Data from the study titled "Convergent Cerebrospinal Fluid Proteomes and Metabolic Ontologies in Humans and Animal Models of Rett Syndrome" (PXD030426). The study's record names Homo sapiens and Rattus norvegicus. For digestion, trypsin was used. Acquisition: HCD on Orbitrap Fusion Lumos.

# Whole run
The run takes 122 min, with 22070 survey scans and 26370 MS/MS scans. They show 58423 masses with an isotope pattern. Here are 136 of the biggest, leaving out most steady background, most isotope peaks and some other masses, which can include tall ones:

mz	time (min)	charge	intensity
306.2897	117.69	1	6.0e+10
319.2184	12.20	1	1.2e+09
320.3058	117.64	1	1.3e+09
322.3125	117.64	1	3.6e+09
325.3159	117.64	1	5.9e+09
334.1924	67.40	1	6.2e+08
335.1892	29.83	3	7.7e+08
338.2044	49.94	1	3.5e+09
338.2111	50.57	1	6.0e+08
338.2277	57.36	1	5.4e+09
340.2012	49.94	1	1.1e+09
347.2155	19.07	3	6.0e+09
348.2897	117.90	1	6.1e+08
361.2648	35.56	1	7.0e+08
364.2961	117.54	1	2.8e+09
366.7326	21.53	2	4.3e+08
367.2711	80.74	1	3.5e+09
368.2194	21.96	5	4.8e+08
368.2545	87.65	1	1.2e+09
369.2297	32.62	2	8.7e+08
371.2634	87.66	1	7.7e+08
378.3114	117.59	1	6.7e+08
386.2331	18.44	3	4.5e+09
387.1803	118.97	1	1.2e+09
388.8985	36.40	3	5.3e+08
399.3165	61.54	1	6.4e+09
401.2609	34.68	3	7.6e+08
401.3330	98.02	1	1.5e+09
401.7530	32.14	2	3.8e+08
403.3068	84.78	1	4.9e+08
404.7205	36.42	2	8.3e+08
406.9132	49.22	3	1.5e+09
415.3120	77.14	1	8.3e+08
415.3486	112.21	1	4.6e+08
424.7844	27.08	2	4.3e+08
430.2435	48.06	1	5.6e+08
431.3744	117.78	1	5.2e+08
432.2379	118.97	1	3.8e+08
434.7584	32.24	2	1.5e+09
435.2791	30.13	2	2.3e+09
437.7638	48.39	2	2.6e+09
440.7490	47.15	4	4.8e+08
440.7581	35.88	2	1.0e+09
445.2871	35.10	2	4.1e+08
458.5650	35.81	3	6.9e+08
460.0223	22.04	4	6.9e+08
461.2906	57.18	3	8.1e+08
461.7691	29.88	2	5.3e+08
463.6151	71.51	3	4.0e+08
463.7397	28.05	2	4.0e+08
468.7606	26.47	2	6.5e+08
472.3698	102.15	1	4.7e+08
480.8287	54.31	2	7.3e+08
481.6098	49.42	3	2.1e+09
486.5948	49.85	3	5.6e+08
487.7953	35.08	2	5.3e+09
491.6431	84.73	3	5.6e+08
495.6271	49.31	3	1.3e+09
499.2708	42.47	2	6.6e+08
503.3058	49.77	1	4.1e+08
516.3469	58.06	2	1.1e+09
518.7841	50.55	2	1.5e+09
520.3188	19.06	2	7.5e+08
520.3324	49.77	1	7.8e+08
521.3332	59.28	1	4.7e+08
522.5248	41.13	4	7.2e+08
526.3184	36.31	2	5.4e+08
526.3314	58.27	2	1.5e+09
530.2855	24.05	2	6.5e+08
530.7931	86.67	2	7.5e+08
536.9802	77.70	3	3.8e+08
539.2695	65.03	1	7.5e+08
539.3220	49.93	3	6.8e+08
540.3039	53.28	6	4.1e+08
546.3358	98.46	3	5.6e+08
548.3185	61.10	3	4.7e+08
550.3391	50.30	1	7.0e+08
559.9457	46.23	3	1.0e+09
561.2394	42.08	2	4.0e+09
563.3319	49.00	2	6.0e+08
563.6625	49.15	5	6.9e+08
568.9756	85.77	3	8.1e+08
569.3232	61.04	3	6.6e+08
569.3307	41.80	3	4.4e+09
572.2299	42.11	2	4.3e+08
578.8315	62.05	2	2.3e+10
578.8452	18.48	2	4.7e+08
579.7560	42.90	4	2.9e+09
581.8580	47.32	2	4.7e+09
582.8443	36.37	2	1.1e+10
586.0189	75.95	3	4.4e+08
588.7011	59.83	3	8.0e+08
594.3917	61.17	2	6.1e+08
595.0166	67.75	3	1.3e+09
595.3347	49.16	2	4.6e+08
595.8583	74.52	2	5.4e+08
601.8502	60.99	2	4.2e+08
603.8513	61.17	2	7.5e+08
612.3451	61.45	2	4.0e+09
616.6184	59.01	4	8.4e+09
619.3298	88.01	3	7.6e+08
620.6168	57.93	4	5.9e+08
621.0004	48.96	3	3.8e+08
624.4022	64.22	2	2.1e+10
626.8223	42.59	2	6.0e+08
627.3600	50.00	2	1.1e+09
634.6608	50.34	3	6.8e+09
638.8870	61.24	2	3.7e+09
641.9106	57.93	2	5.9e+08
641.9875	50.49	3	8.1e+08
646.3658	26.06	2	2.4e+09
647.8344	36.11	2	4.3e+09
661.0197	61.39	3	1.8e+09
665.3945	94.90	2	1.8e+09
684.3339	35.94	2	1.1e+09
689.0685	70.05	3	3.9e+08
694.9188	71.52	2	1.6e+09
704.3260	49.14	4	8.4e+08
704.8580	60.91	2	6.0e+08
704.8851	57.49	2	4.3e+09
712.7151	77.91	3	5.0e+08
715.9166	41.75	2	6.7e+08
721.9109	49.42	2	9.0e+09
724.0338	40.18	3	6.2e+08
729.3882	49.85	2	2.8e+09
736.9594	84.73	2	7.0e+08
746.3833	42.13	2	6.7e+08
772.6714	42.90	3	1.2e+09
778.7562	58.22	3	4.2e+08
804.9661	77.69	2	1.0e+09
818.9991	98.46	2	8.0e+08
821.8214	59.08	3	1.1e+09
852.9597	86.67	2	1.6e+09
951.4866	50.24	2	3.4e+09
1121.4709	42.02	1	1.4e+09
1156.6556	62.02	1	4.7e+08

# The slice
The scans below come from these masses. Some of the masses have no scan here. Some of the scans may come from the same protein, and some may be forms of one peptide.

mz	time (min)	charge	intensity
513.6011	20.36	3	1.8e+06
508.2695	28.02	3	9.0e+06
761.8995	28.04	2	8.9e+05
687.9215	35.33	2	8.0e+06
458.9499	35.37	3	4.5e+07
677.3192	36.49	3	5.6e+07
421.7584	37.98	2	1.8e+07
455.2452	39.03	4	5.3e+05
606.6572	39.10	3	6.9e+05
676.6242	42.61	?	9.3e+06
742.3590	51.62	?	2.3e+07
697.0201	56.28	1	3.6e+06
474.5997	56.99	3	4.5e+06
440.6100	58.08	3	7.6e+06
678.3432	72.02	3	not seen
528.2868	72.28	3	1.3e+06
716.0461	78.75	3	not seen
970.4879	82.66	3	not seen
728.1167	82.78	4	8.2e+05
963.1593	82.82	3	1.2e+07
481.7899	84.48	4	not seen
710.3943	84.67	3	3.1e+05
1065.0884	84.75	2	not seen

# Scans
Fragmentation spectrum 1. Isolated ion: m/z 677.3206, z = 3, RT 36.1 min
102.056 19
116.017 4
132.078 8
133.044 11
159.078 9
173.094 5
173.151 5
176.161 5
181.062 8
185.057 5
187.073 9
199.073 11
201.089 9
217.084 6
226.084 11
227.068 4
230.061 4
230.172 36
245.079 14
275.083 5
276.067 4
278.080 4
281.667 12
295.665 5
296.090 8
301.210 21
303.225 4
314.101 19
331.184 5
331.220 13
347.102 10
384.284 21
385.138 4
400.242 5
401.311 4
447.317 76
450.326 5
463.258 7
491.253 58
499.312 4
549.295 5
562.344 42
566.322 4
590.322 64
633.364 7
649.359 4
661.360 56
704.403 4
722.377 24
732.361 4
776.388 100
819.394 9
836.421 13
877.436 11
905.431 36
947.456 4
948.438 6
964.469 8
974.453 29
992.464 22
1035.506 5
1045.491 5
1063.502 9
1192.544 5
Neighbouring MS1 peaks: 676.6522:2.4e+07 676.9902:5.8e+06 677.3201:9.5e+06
Matched peaks: nothing assigned
Peptide candidates: no confident match

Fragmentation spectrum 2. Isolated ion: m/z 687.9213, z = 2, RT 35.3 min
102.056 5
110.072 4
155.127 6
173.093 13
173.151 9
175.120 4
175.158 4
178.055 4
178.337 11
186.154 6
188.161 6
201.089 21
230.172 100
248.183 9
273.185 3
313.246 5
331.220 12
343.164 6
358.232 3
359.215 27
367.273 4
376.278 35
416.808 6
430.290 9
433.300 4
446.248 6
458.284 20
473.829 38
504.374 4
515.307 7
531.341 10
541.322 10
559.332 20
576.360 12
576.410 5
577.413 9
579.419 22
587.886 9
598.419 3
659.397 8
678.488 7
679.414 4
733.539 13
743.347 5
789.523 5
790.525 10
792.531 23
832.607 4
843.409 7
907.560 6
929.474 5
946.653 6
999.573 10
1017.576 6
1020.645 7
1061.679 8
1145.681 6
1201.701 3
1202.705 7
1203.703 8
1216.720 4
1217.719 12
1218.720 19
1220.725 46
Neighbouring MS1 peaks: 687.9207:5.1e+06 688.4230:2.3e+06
Matched peaks: {"376.28": "y1", "733.54": "y2", "832.61": "y3", "946.65": "y4", "473.83": "y4²⁺", "1061.68": "y5", "531.34": "y5²⁺", "587.89": "y6²⁺", "201.09": "b2", "999.57": "b7", "173.09": "a2", "679.41": "precursor-NH3²⁺", "343.16": "IDN internal", "102.06": "Imm-E", "230.17": "whole tag"}
Peptide candidates:
1. AEIDNVK[TMT6plex]K[TMT6plex] - very strong, 99%

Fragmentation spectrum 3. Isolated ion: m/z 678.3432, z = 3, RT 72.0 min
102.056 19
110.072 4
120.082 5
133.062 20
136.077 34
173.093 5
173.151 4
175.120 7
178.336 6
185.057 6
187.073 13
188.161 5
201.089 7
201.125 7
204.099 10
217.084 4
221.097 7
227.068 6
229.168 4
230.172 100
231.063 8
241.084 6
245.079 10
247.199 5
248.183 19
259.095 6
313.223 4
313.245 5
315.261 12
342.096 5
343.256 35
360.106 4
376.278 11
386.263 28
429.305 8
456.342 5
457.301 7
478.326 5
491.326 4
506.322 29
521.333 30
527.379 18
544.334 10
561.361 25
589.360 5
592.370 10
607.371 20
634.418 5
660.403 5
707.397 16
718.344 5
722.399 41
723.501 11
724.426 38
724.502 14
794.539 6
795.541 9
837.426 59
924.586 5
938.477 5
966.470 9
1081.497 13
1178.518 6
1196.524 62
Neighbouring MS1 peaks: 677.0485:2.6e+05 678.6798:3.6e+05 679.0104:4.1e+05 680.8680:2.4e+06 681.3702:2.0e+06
Matched peaks: {"133.06": "y1", "204.10": "y2", "561.36": "y3", "724.43": "y4", "343.26": "b1", "506.32": "b2", "607.37": "b3", "722.40": "b4", "837.43": "b5", "966.47": "b6", "1081.50": "b7", "1196.52": "b8", "187.07": "y2-NH3", "544.33": "y3-NH3", "707.40": "y4-NH3", "589.36": "b3-H2O", "1178.52": "b8-H2O", "315.26": "a1", "478.33": "a2", "938.48": "a6", "217.08": "TD internal", "227.07": "DE-H2O internal", "231.06": "DD internal", "245.08": "DE internal", "342.10": "DDE-H2O internal", "360.11": "DDE internal", "429.31": "K[TMT6plex]A internal", "521.33": "YK[TMT6plex] internal", "592.37": "YK[TMT6plex]A internal", "634.42": "IYK[TMT6plex] internal", "102.06": "Imm-E", "136.08": "Imm-Y", "230.17": "whole tag"}
Peptide candidates:
1. [TMT6plex]-LYTDDEDDIYK[TMT6plex]AN - very strong, 99%

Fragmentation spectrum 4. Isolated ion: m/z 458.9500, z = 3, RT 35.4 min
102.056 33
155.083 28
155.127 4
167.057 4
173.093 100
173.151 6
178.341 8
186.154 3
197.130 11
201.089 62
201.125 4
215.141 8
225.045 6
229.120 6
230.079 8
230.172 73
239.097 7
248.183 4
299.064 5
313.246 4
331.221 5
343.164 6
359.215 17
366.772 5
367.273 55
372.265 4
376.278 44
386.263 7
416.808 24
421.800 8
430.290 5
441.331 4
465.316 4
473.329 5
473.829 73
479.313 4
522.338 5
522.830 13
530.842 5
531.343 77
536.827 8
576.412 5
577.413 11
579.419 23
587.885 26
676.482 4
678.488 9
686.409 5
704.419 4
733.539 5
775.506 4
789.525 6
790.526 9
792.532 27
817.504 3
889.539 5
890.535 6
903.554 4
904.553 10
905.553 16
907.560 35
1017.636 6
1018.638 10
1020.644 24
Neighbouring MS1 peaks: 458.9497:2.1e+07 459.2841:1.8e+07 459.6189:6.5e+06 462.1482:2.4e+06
The same neutral mass as scan 2, in a different charge state and at about the same time. The peaks in common include that scan's b2, y1, y2, y4²⁺, y5²⁺ and y6²⁺.
Matched peaks: {"376.28": "y1", "733.54": "y2", "367.27": "y2²⁺", "416.81": "y3²⁺", "473.83": "y4²⁺", "531.34": "y5²⁺", "587.89": "y6²⁺", "201.09": "b2", "465.32": "y4-NH3²⁺", "522.34": "y5-H2O²⁺", "522.83": "y5-NH3²⁺", "173.09": "a2", "201.13": "ID-CO internal", "229.12": "ID internal", "230.08": "DN internal", "343.16": "IDN internal", "686.41": "DNVK[TMT6plex] internal", "102.06": "Imm-E", "230.17": "whole tag"}
Peptide candidates:
1. AEIDNVK[TMT6plex]K[TMT6plex] - very strong, 99%

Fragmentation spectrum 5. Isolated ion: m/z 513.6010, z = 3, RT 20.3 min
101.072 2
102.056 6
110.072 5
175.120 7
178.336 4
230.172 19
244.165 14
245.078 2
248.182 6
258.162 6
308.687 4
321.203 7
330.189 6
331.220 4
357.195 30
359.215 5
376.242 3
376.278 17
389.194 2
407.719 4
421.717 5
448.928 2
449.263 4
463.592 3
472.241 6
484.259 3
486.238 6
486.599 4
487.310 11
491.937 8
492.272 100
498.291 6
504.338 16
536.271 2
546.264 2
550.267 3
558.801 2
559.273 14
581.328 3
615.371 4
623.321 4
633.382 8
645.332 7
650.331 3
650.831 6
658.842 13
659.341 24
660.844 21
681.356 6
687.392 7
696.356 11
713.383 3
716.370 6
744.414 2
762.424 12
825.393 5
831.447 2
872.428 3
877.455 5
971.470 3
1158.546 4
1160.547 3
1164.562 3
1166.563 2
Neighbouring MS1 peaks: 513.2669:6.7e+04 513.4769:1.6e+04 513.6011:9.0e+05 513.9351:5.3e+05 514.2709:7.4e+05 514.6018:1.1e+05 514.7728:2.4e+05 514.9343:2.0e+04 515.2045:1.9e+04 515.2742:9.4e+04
Matched peaks: {"376.28": "y1", "504.34": "y2", "633.38": "y3", "762.42": "y4", "877.46": "y5", "359.22": "b1", "258.16": "b2²⁺", "389.19": "b4²⁺", "487.31": "y2-NH3", "615.37": "y3-H2O", "744.41": "y4-H2O", "498.29": "b2-NH3", "645.33": "b3-NH3", "713.38": "b4-CH4SO", "971.47": "b6-CH4SO", "331.22": "a1", "492.27": "precursor-CH4SO³⁺", "101.07": "Imm-Q", "102.06": "Imm-E", "230.17": "whole tag"}
Peptide candidates:
1. [TMT6plex]-ERM[Oxidation]DEEQK[TMT6plex] - very strong, 99%

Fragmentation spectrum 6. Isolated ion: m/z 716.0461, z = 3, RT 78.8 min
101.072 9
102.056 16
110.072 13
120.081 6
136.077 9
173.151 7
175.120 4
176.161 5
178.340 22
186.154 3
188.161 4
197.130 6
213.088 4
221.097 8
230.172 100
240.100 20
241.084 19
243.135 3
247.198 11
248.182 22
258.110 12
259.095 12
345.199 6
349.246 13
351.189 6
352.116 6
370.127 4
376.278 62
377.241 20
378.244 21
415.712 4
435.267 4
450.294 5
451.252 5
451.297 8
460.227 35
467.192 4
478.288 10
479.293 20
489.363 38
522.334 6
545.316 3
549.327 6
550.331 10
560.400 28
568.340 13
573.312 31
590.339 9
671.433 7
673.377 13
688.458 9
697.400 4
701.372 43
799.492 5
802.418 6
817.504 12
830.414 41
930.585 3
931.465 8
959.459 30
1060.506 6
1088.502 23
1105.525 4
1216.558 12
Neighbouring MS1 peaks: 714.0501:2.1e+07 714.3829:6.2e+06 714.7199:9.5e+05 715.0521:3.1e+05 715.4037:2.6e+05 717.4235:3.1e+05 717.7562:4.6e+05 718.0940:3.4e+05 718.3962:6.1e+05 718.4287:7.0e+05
Matched peaks: {"376.28": "y1", "489.36": "y2", "560.40": "y3", "688.46": "y4", "817.50": "y5", "930.59": "y6", "345.20": "b1", "460.23": "b2", "573.31": "b3", "701.37": "b4", "830.41": "b5", "959.46": "b6", "1088.50": "b7", "1216.56": "b8", "671.43": "y4-NH3", "799.49": "y5-H2O", "545.32": "a3", "673.38": "a4", "802.42": "a5", "931.47": "a6", "1060.51": "a7", "240.10": "QE-H2O internal", "241.08": "EE-H2O internal", "243.14": "IE internal", "258.11": "QE internal", "259.10": "EE internal", "101.07": "Imm-Q", "102.06": "Imm-E", "230.17": "whole tag"}
Peptide candidates:
1. [TMT6plex]-DDLQEEEQIEQAIK[TMT6plex] - strong, 90%
2. [TMT6plex]-DDLQEEEQLEQAIK[TMT6plex] - very weak, 5%
The sequence fits with Ile and with Leu.

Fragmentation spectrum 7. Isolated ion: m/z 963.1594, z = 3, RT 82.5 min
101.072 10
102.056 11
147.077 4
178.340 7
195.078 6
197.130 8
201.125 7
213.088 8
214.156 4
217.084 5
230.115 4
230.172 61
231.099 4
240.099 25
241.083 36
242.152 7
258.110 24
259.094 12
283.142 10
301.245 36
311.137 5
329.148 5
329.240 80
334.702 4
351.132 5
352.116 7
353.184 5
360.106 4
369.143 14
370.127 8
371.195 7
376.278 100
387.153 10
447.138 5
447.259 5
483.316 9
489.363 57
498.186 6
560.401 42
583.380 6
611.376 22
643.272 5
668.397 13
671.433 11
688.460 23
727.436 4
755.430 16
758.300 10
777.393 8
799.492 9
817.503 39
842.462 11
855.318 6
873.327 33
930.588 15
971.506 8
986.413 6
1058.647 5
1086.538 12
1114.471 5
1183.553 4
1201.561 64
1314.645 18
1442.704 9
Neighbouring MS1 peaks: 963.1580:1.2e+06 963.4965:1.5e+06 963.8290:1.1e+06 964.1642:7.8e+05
Compared with scan 6, the neutral mass is about 741.34 Da heavier. Shared peaks include that scan's y1, y2, y3, y4, y5 and y6. Moved by the same mass: scan 6's b1 to 1086.54 (b9 here), b2 to 1201.56 (b10 here), b3 to 1314.65 (b11 here), b4 to 1442.70 (b12 here).
Matched peaks: {"376.28": "y1", "489.36": "y2", "560.40": "y3", "688.46": "y4", "817.50": "y5", "930.59": "y6", "1058.65": "y7", "329.24": "b1", "483.32": "b3", "611.38": "b4", "668.40": "b5", "755.43": "b6", "842.46": "b7", "971.51": "b8", "1086.54": "b9", "1201.56": "b10", "1314.65": "b11", "1442.70": "b12", "671.43": "y4-NH3", "799.49": "y5-H2O", "1183.55": "b10-H2O", "301.25": "a1", "583.38": "a4", "727.44": "a6", "214.16": "LQ-CO internal", "217.08": "SE internal", "230.12": "QE-CO internal", "231.10": "EE-CO internal", "240.10": "QE-H2O internal", "241.08": "EE-H2O internal", "242.15": "LQ internal", "258.11": "QE internal", "259.09": "EE internal", "283.14": "PGQ internal", "311.14": "EQA-H2O internal", "329.15": "EQA internal", "353.18": "LQE-H2O internal", "360.11": "EDD internal", "369.14": "QEE-H2O internal", "371.20": "LQE internal", "387.15": "QEE internal", "447.14": "SEDD internal", "101.07": "Imm-Q", "102.06": "Imm-E", "230.17": "whole tag"}
Peptide candidates:
1. [TMT6plex]-VPGQGSSEDDLQEEEQIEQAIK[TMT6plex] - very strong, 99%

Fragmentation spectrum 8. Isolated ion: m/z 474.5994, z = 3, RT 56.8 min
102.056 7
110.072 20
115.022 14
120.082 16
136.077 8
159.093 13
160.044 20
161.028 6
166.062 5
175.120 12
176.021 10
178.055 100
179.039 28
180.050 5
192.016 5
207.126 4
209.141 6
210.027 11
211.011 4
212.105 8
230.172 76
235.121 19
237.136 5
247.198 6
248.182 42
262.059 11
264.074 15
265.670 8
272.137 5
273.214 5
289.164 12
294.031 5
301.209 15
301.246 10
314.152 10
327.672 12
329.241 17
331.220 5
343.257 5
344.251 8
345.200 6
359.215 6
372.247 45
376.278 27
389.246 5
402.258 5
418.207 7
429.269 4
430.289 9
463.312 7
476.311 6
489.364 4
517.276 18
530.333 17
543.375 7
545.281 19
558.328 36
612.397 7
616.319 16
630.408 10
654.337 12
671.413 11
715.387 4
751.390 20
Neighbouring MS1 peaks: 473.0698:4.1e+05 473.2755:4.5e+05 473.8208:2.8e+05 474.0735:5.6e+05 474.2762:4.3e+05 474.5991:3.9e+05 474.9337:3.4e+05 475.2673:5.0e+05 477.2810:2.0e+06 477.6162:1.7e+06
Matched peaks: {"175.12": "y1", "289.16": "y2", "418.21": "y3", "517.28": "y4", "654.34": "y5", "327.67": "y5²⁺", "751.39": "y6", "301.21": "b1", "372.25": "b2", "558.33": "b3", "671.41": "b4", "272.14": "y2-NH3", "273.21": "a1", "344.25": "a2", "530.33": "a3", "102.06": "Imm-E", "110.07": "Imm-H", "159.09": "Imm-W", "230.17": "whole tag"}
Peptide candidates:
1. [TMT6plex]-AAWIPHVENR - very strong, 99%

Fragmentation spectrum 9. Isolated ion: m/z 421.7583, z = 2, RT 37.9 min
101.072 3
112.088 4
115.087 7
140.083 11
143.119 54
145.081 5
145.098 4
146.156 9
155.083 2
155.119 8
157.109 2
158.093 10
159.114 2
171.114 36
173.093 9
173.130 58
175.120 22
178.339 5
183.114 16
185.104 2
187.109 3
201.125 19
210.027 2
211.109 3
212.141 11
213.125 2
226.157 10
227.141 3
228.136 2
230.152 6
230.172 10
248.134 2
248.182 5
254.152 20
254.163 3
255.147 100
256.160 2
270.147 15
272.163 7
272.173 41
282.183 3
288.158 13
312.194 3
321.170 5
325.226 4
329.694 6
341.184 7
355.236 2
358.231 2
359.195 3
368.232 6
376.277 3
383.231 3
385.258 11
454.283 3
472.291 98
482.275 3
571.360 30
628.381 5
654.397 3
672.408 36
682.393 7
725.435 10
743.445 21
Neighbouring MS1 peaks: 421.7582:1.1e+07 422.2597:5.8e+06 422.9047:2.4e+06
Matched peaks: nothing assigned
Peptide candidates: no confident match

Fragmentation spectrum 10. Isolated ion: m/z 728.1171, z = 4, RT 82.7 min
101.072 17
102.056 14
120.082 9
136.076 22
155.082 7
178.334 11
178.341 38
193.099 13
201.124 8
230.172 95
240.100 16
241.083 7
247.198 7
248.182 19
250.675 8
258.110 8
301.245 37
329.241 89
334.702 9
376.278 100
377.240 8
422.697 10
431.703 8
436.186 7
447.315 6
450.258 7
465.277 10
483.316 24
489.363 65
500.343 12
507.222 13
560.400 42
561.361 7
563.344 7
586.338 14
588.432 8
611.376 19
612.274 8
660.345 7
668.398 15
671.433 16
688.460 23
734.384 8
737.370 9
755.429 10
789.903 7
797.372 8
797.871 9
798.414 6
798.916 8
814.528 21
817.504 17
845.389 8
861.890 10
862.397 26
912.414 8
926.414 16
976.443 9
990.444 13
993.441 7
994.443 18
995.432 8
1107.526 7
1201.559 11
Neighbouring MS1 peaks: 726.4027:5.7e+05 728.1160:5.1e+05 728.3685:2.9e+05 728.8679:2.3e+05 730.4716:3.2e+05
Compared with scan 7, the neutral mass is about 21.98 Da heavier. Recurring here: that scan's b5, b6, b10, y1, y2, y3, y4 and y5.
Matched peaks: {"376.28": "y1", "489.36": "y2", "560.40": "y3", "688.46": "y4", "817.50": "y5", "734.38": "y10²⁺", "798.41": "y11²⁺", "329.24": "b1", "483.32": "b3", "611.38": "b4", "668.40": "b5", "755.43": "b6", "1201.56": "b10", "671.43": "y4-NH3", "789.90": "y11-NH3²⁺", "301.25": "a1", "155.08": "PG internal", "240.10": "EQ-H2O internal", "258.11": "EQ internal", "101.07": "Imm-Q", "102.06": "Imm-E", "230.17": "whole tag", "798.92": "y11²⁺+i"}
Peptide candidates:
1. [TMT6plex]-VPGQGSSEDDLQEEEQIEQAIK[TMT6plex], carrying a sodium ion in place of a proton (+21.982 Da) at an undetermined site - strong, 90%

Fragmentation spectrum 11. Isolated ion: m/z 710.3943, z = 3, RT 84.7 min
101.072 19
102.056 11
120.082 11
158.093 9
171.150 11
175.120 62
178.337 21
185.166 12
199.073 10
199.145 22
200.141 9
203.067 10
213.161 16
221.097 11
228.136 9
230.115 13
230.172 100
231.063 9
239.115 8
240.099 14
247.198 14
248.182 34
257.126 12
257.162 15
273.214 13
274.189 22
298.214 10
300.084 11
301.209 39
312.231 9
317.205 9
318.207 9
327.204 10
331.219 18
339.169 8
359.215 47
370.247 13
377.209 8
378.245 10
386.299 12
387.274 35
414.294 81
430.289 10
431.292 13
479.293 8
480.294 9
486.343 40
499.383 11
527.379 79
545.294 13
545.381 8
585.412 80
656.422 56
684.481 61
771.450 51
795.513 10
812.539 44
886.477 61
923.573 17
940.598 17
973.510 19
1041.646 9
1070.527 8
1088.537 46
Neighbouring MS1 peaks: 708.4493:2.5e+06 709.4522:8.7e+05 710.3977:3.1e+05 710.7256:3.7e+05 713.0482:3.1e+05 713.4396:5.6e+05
Matched peaks: {"175.12": "y1", "274.19": "y2", "387.27": "y3", "486.34": "y4", "585.41": "y5", "684.48": "y6", "812.54": "y7", "940.60": "y8", "1041.65": "y9", "301.21": "b1", "414.29": "b2", "527.38": "b3", "656.42": "b4", "771.45": "b5", "886.48": "b6", "973.51": "b7", "1088.54": "b8", "158.09": "y1-NH3", "257.16": "y2-NH3", "370.25": "y3-NH3", "795.51": "y7-NH3", "923.57": "y8-NH3", "1070.53": "b8-H2O", "273.21": "a1", "386.30": "a2", "499.38": "a3", "171.15": "VV-CO internal", "185.17": "VL-CO internal", "199.15": "VV internal", "200.14": "QV-CO internal", "203.07": "DS internal", "213.16": "VL internal", "228.14": "QV internal", "230.12": "TQ internal", "231.06": "DD internal", "257.13": "QQ internal", "298.21": "VVV internal", "312.23": "VVL internal", "327.20": "QVV internal", "101.07": "Imm-Q", "102.06": "Imm-E", "230.17": "whole tag"}
Peptide candidates:
1. [TMT6plex]-ALLEDDSDTQQVVVLVR - very strong, 99%

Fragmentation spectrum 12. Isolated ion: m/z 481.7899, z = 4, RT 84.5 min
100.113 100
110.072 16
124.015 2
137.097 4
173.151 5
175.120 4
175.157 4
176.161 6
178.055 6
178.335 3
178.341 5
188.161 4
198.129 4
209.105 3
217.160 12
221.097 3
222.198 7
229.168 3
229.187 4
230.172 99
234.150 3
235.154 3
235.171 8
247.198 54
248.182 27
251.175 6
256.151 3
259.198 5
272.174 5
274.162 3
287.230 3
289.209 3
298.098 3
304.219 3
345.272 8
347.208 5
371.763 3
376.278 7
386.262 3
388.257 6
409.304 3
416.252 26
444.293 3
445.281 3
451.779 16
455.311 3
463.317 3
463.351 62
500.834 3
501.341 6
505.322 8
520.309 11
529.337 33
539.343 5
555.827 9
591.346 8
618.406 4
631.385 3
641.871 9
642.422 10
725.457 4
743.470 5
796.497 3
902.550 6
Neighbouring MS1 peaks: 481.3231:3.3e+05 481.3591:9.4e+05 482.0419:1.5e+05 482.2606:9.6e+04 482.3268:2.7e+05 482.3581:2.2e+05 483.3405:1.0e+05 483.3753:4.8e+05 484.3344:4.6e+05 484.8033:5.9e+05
Matched peaks: {"175.12": "y1", "272.17": "y2", "371.76": "y4²⁺", "902.55": "y5", "451.78": "y5²⁺", "520.31": "y6²⁺", "347.21": "y6³⁺", "555.83": "y7²⁺", "591.35": "y8²⁺", "641.87": "y9²⁺", "416.25": "b1", "529.34": "b2", "642.42": "b3", "743.47": "b4", "725.46": "b4-H2O", "796.50": "b5-H2O", "388.26": "a1", "501.34": "a2", "631.39": "C[Carbamidomethyl]LK[TMT6plex] internal", "110.07": "Imm-H", "230.17": "whole tag"}
Peptide candidates:
1. [TMT6plex]-WLLTAAHC[Carbamidomethyl]LK[TMT6plex]PR - very strong, 99%

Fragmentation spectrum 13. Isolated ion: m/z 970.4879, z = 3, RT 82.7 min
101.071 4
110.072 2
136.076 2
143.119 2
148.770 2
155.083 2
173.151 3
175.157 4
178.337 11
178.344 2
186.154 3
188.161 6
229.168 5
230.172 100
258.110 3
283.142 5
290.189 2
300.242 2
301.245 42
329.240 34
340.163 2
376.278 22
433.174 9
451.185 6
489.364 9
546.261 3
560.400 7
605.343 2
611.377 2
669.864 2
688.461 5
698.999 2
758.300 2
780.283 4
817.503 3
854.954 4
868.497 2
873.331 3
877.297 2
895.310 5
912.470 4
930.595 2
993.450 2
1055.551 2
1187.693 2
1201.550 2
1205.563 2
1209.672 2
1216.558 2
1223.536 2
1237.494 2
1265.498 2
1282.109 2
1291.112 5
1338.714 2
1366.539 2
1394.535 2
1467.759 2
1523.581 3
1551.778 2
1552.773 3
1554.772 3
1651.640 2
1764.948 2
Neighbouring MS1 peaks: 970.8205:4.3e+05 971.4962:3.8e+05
The same neutral mass as scan 10, in a different charge state and at about the same time. A modification may sit on another residue here, which would move the fragments between the two sites. The peaks in common include scan 10's b1, b4, b10, y1, y2, y3, y4 and y5.
Matched peaks: {"376.28": "y1", "489.36": "y2", "560.40": "y3", "688.46": "y4", "817.50": "y5", "930.60": "y6", "1209.67": "y8", "605.34": "y8²⁺", "1338.71": "y9", "669.86": "y9²⁺", "1467.76": "y10", "854.95": "y12²⁺", "912.47": "y13²⁺", "1291.11": "y21²⁺", "329.24": "b1", "611.38": "b4", "1201.55": "b10", "1205.56": "y19-NH3²⁺", "1282.11": "y21-H2O²⁺", "301.25": "a1", "155.08": "PG internal", "258.11": "QE internal", "283.14": "PGQ internal", "340.16": "PGQG internal", "101.07": "Imm-Q", "230.17": "whole tag"}
Peptide candidates:
1. [TMT6plex]-VPGQGSSEDDLQEEEQIEQAIK[TMT6plex] with a sodium ion in place of a proton (+21.982 Da); the site is not settled - strong, 90%

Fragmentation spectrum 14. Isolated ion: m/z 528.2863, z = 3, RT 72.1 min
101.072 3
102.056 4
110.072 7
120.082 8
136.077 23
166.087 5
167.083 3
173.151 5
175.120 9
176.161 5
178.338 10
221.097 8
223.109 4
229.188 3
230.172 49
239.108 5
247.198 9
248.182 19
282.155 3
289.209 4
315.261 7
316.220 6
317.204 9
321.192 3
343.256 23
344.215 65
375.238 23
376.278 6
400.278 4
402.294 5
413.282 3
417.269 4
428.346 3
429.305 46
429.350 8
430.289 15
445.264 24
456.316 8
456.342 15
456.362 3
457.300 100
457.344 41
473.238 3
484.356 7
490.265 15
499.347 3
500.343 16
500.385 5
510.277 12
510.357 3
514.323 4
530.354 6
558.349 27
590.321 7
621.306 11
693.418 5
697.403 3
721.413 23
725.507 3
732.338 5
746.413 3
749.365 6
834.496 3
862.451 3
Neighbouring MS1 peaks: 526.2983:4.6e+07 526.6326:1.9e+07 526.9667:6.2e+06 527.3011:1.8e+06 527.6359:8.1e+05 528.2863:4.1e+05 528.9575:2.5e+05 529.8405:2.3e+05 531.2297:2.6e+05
Matched peaks: {"175.12": "y1", "375.24": "y3", "490.27": "y4", "621.31": "y5", "749.37": "y6", "862.45": "y7", "344.22": "b1", "445.26": "b2", "558.35": "b3", "721.41": "b4", "834.50": "b5", "473.24": "y4-NH3", "732.34": "y6-NH3", "316.22": "a1", "417.27": "a2", "530.35": "a3", "693.42": "a4", "101.07": "Imm-Q", "136.08": "Imm-Y", "230.17": "whole tag"}
Peptide candidates:
1. [TMT6plex]-NTLYLQMN[Deamidated]SLR - very strong, 99%

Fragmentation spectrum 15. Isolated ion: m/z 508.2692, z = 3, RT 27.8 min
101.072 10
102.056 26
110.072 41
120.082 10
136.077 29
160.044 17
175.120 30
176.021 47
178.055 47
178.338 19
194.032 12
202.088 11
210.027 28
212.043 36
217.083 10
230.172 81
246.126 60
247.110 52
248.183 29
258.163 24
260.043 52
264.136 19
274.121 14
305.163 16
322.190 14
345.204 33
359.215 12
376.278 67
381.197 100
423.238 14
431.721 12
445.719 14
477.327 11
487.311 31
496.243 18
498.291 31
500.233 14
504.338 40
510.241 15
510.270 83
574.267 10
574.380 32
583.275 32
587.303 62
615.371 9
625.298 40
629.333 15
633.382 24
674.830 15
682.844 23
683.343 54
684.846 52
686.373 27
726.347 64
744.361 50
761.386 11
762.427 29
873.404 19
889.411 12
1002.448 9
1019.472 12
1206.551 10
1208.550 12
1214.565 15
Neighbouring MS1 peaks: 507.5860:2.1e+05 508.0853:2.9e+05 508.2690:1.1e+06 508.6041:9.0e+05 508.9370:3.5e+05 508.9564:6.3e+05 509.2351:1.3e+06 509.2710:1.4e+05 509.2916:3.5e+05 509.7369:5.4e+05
Compared with scan 5, this peptide measures about 16.00 Da lighter. Shared peaks include scan 5's b1, b2²⁺, y1, y2, y3 and y4. Moved by the same mass, divided by the ion's charge: that scan's b4²⁺ to 381.20.
Matched peaks: {"376.28": "y1", "504.34": "y2", "633.38": "y3", "762.43": "y4", "359.22": "b1", "258.16": "b2²⁺", "761.39": "b4", "381.20": "b4²⁺", "445.72": "b5²⁺", "1019.47": "b6", "510.24": "b6²⁺", "574.27": "b7²⁺", "487.31": "y2-NH3", "615.37": "y3-H2O", "498.29": "b2-NH3", "629.33": "b3-NH3", "744.36": "b4-NH3", "873.40": "b5-NH3", "1002.45": "b6-NH3", "101.07": "Imm-Q", "102.06": "Imm-E", "230.17": "whole tag"}
Peptide candidates:
1. [TMT6plex]-ERMDEEQK[TMT6plex] - very strong, 99%

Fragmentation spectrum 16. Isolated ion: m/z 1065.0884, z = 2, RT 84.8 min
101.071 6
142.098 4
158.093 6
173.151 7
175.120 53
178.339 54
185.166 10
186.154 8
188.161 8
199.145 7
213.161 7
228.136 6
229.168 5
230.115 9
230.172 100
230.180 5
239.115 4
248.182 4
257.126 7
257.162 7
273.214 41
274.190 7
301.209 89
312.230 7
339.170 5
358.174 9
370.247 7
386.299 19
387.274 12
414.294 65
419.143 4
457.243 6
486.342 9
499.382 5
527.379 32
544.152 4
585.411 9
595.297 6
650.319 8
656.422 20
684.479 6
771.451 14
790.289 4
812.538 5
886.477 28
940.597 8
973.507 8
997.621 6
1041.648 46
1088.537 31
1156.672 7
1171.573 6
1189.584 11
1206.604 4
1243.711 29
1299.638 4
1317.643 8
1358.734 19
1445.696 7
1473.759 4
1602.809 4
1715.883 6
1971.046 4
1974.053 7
The same neutral mass as scan 11, in a different charge state and at about the same time. The peaks in common include that scan's y2, y3, y4, y5, y6, y7, y8 and y9.
Matched peaks: {"175.12": "y1", "274.19": "y2", "387.27": "y3", "486.34": "y4", "585.41": "y5", "684.48": "y6", "812.54": "y7", "940.60": "y8", "1041.65": "y9", "1156.67": "y10", "1243.71": "y11", "1358.73": "y12", "1473.76": "y13", "1602.81": "y14", "1715.88": "y15", "301.21": "b1", "414.29": "b2", "527.38": "b3", "656.42": "b4", "771.45": "b5", "886.48": "b6", "973.51": "b7", "1088.54": "b8", "1189.58": "b9", "1317.64": "b10", "1445.70": "b11", "158.09": "y1-NH3", "257.16": "y2-NH3", "370.25": "y3-NH3", "1171.57": "b9-H2O", "1299.64": "b10-H2O", "273.21": "a1", "386.30": "a2", "499.38": "a3", "185.17": "VL-CO internal", "199.15": "VV internal", "213.16": "VL internal", "228.14": "QV internal", "230.12": "TQ internal", "257.13": "QQ internal", "312.23": "VVL internal", "358.17": "TQQ internal", "419.14": "DSDT internal", "457.24": "TQQV internal", "101.07": "Imm-Q", "230.17": "whole tag"}
Peptide candidates:
1. [TMT6plex]-ALLEDDSDTQQVVVLVR - very strong, 99%

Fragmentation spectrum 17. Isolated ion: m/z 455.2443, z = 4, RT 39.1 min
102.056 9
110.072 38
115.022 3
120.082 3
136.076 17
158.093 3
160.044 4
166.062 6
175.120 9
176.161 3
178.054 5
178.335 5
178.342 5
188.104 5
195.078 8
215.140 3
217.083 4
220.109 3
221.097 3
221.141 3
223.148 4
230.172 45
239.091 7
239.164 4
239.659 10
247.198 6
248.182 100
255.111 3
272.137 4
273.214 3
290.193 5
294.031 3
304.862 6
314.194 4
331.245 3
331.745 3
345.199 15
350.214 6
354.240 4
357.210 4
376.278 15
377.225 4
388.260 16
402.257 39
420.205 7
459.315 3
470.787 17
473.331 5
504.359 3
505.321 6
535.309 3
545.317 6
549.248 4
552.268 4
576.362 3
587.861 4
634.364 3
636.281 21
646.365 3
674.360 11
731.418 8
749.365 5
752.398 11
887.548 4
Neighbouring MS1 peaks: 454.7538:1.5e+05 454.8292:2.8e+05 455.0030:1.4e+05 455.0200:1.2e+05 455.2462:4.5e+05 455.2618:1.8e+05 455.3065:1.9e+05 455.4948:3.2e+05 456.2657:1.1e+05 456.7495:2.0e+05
Matched peaks: {"175.12": "y1", "420.21": "y3", "549.25": "y4", "636.28": "y5", "749.37": "y6", "345.20": "b1", "402.26": "b3²⁺", "470.79": "b4²⁺", "314.19": "b4³⁺", "535.31": "b5²⁺", "357.21": "b5³⁺", "158.09": "y1-NH3", "272.14": "y2-NH3", "102.06": "Imm-E", "110.07": "Imm-H", "230.17": "whole tag"}
Peptide candidates:
1. [TMT6plex]-N[Deamidated]TK[TMT6plex]HEISEMNR - very strong, 99%

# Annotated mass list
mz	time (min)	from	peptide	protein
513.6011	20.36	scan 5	[TMT6plex]-ERM[Oxidation]DEEQK[TMT6plex]	SCG2
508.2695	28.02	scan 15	[TMT6plex]-ERMDEEQK[TMT6plex]	SCG2
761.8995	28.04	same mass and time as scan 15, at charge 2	[TMT6plex]-ERMDEEQK[TMT6plex]	SCG2
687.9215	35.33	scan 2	AEIDNVK[TMT6plex]K[TMT6plex]	KRT5 (or a close relative)
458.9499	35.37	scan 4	AEIDNVK[TMT6plex]K[TMT6plex]	KRT5 (or a close relative)
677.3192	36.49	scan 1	unknown	-
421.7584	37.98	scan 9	unknown	-
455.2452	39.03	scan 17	[TMT6plex]-N[Deamidated]TK[TMT6plex]HEISEMNR	KRT5 (or a close relative)
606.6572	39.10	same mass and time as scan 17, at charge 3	[TMT6plex]-N[Deamidated]TK[TMT6plex]HEISEMNR	KRT5 (or a close relative)
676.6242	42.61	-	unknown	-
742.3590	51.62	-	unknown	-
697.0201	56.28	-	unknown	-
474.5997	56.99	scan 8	[TMT6plex]-AAWIPHVENR	SCG2
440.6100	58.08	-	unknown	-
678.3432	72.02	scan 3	[TMT6plex]-LYTDDEDDIYK[TMT6plex]AN	SCG2
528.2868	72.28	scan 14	[TMT6plex]-NTLYLQMN[Deamidated]SLR	IGHV3-74 (or a close relative)
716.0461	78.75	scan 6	[TMT6plex]-DDLQEEEQIEQAIK[TMT6plex]	SCG2
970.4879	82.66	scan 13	[TMT6plex]-VPGQGSSEDDLQEEEQIEQAIK[TMT6plex] with a sodium ion in place of a proton (+21.982 Da) (unlocalised)	SCG2
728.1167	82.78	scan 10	[TMT6plex]-VPGQGSSEDDLQEEEQIEQAIK[TMT6plex] + a sodium ion in place of a proton (+21.982 Da) (site open)	SCG2
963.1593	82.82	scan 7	[TMT6plex]-VPGQGSSEDDLQEEEQIEQAIK[TMT6plex]	SCG2
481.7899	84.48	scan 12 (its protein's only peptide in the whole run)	[TMT6plex]-WLLTAAHC[Carbamidomethyl]LK[TMT6plex]PR	KLK11 (rests on one peptide)
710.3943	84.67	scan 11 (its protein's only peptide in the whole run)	[TMT6plex]-ALLEDDSDTQQVVVLVR	PCDHGC5 (rests on one peptide)
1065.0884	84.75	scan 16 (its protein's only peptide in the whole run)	[TMT6plex]-ALLEDDSDTQQVVVLVR	PCDHGC5 (rests on one peptide)

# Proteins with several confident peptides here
- Scans 2, 4 and 17: 2 peptides of Keratin, type II cytoskeletal 5 (KRT5, P13647, Homo sapiens). These scans cover residues 381-391 and 398-405 of its 590 residues.
- Scans 3, 5, 6, 7, 8, 10, 13 and 15: 5 peptides of Secretogranin-2 (SCG2, P13521, Homo sapiens). These scans cover residues 217-237, 481-490 and 527-548 of its 617 residues.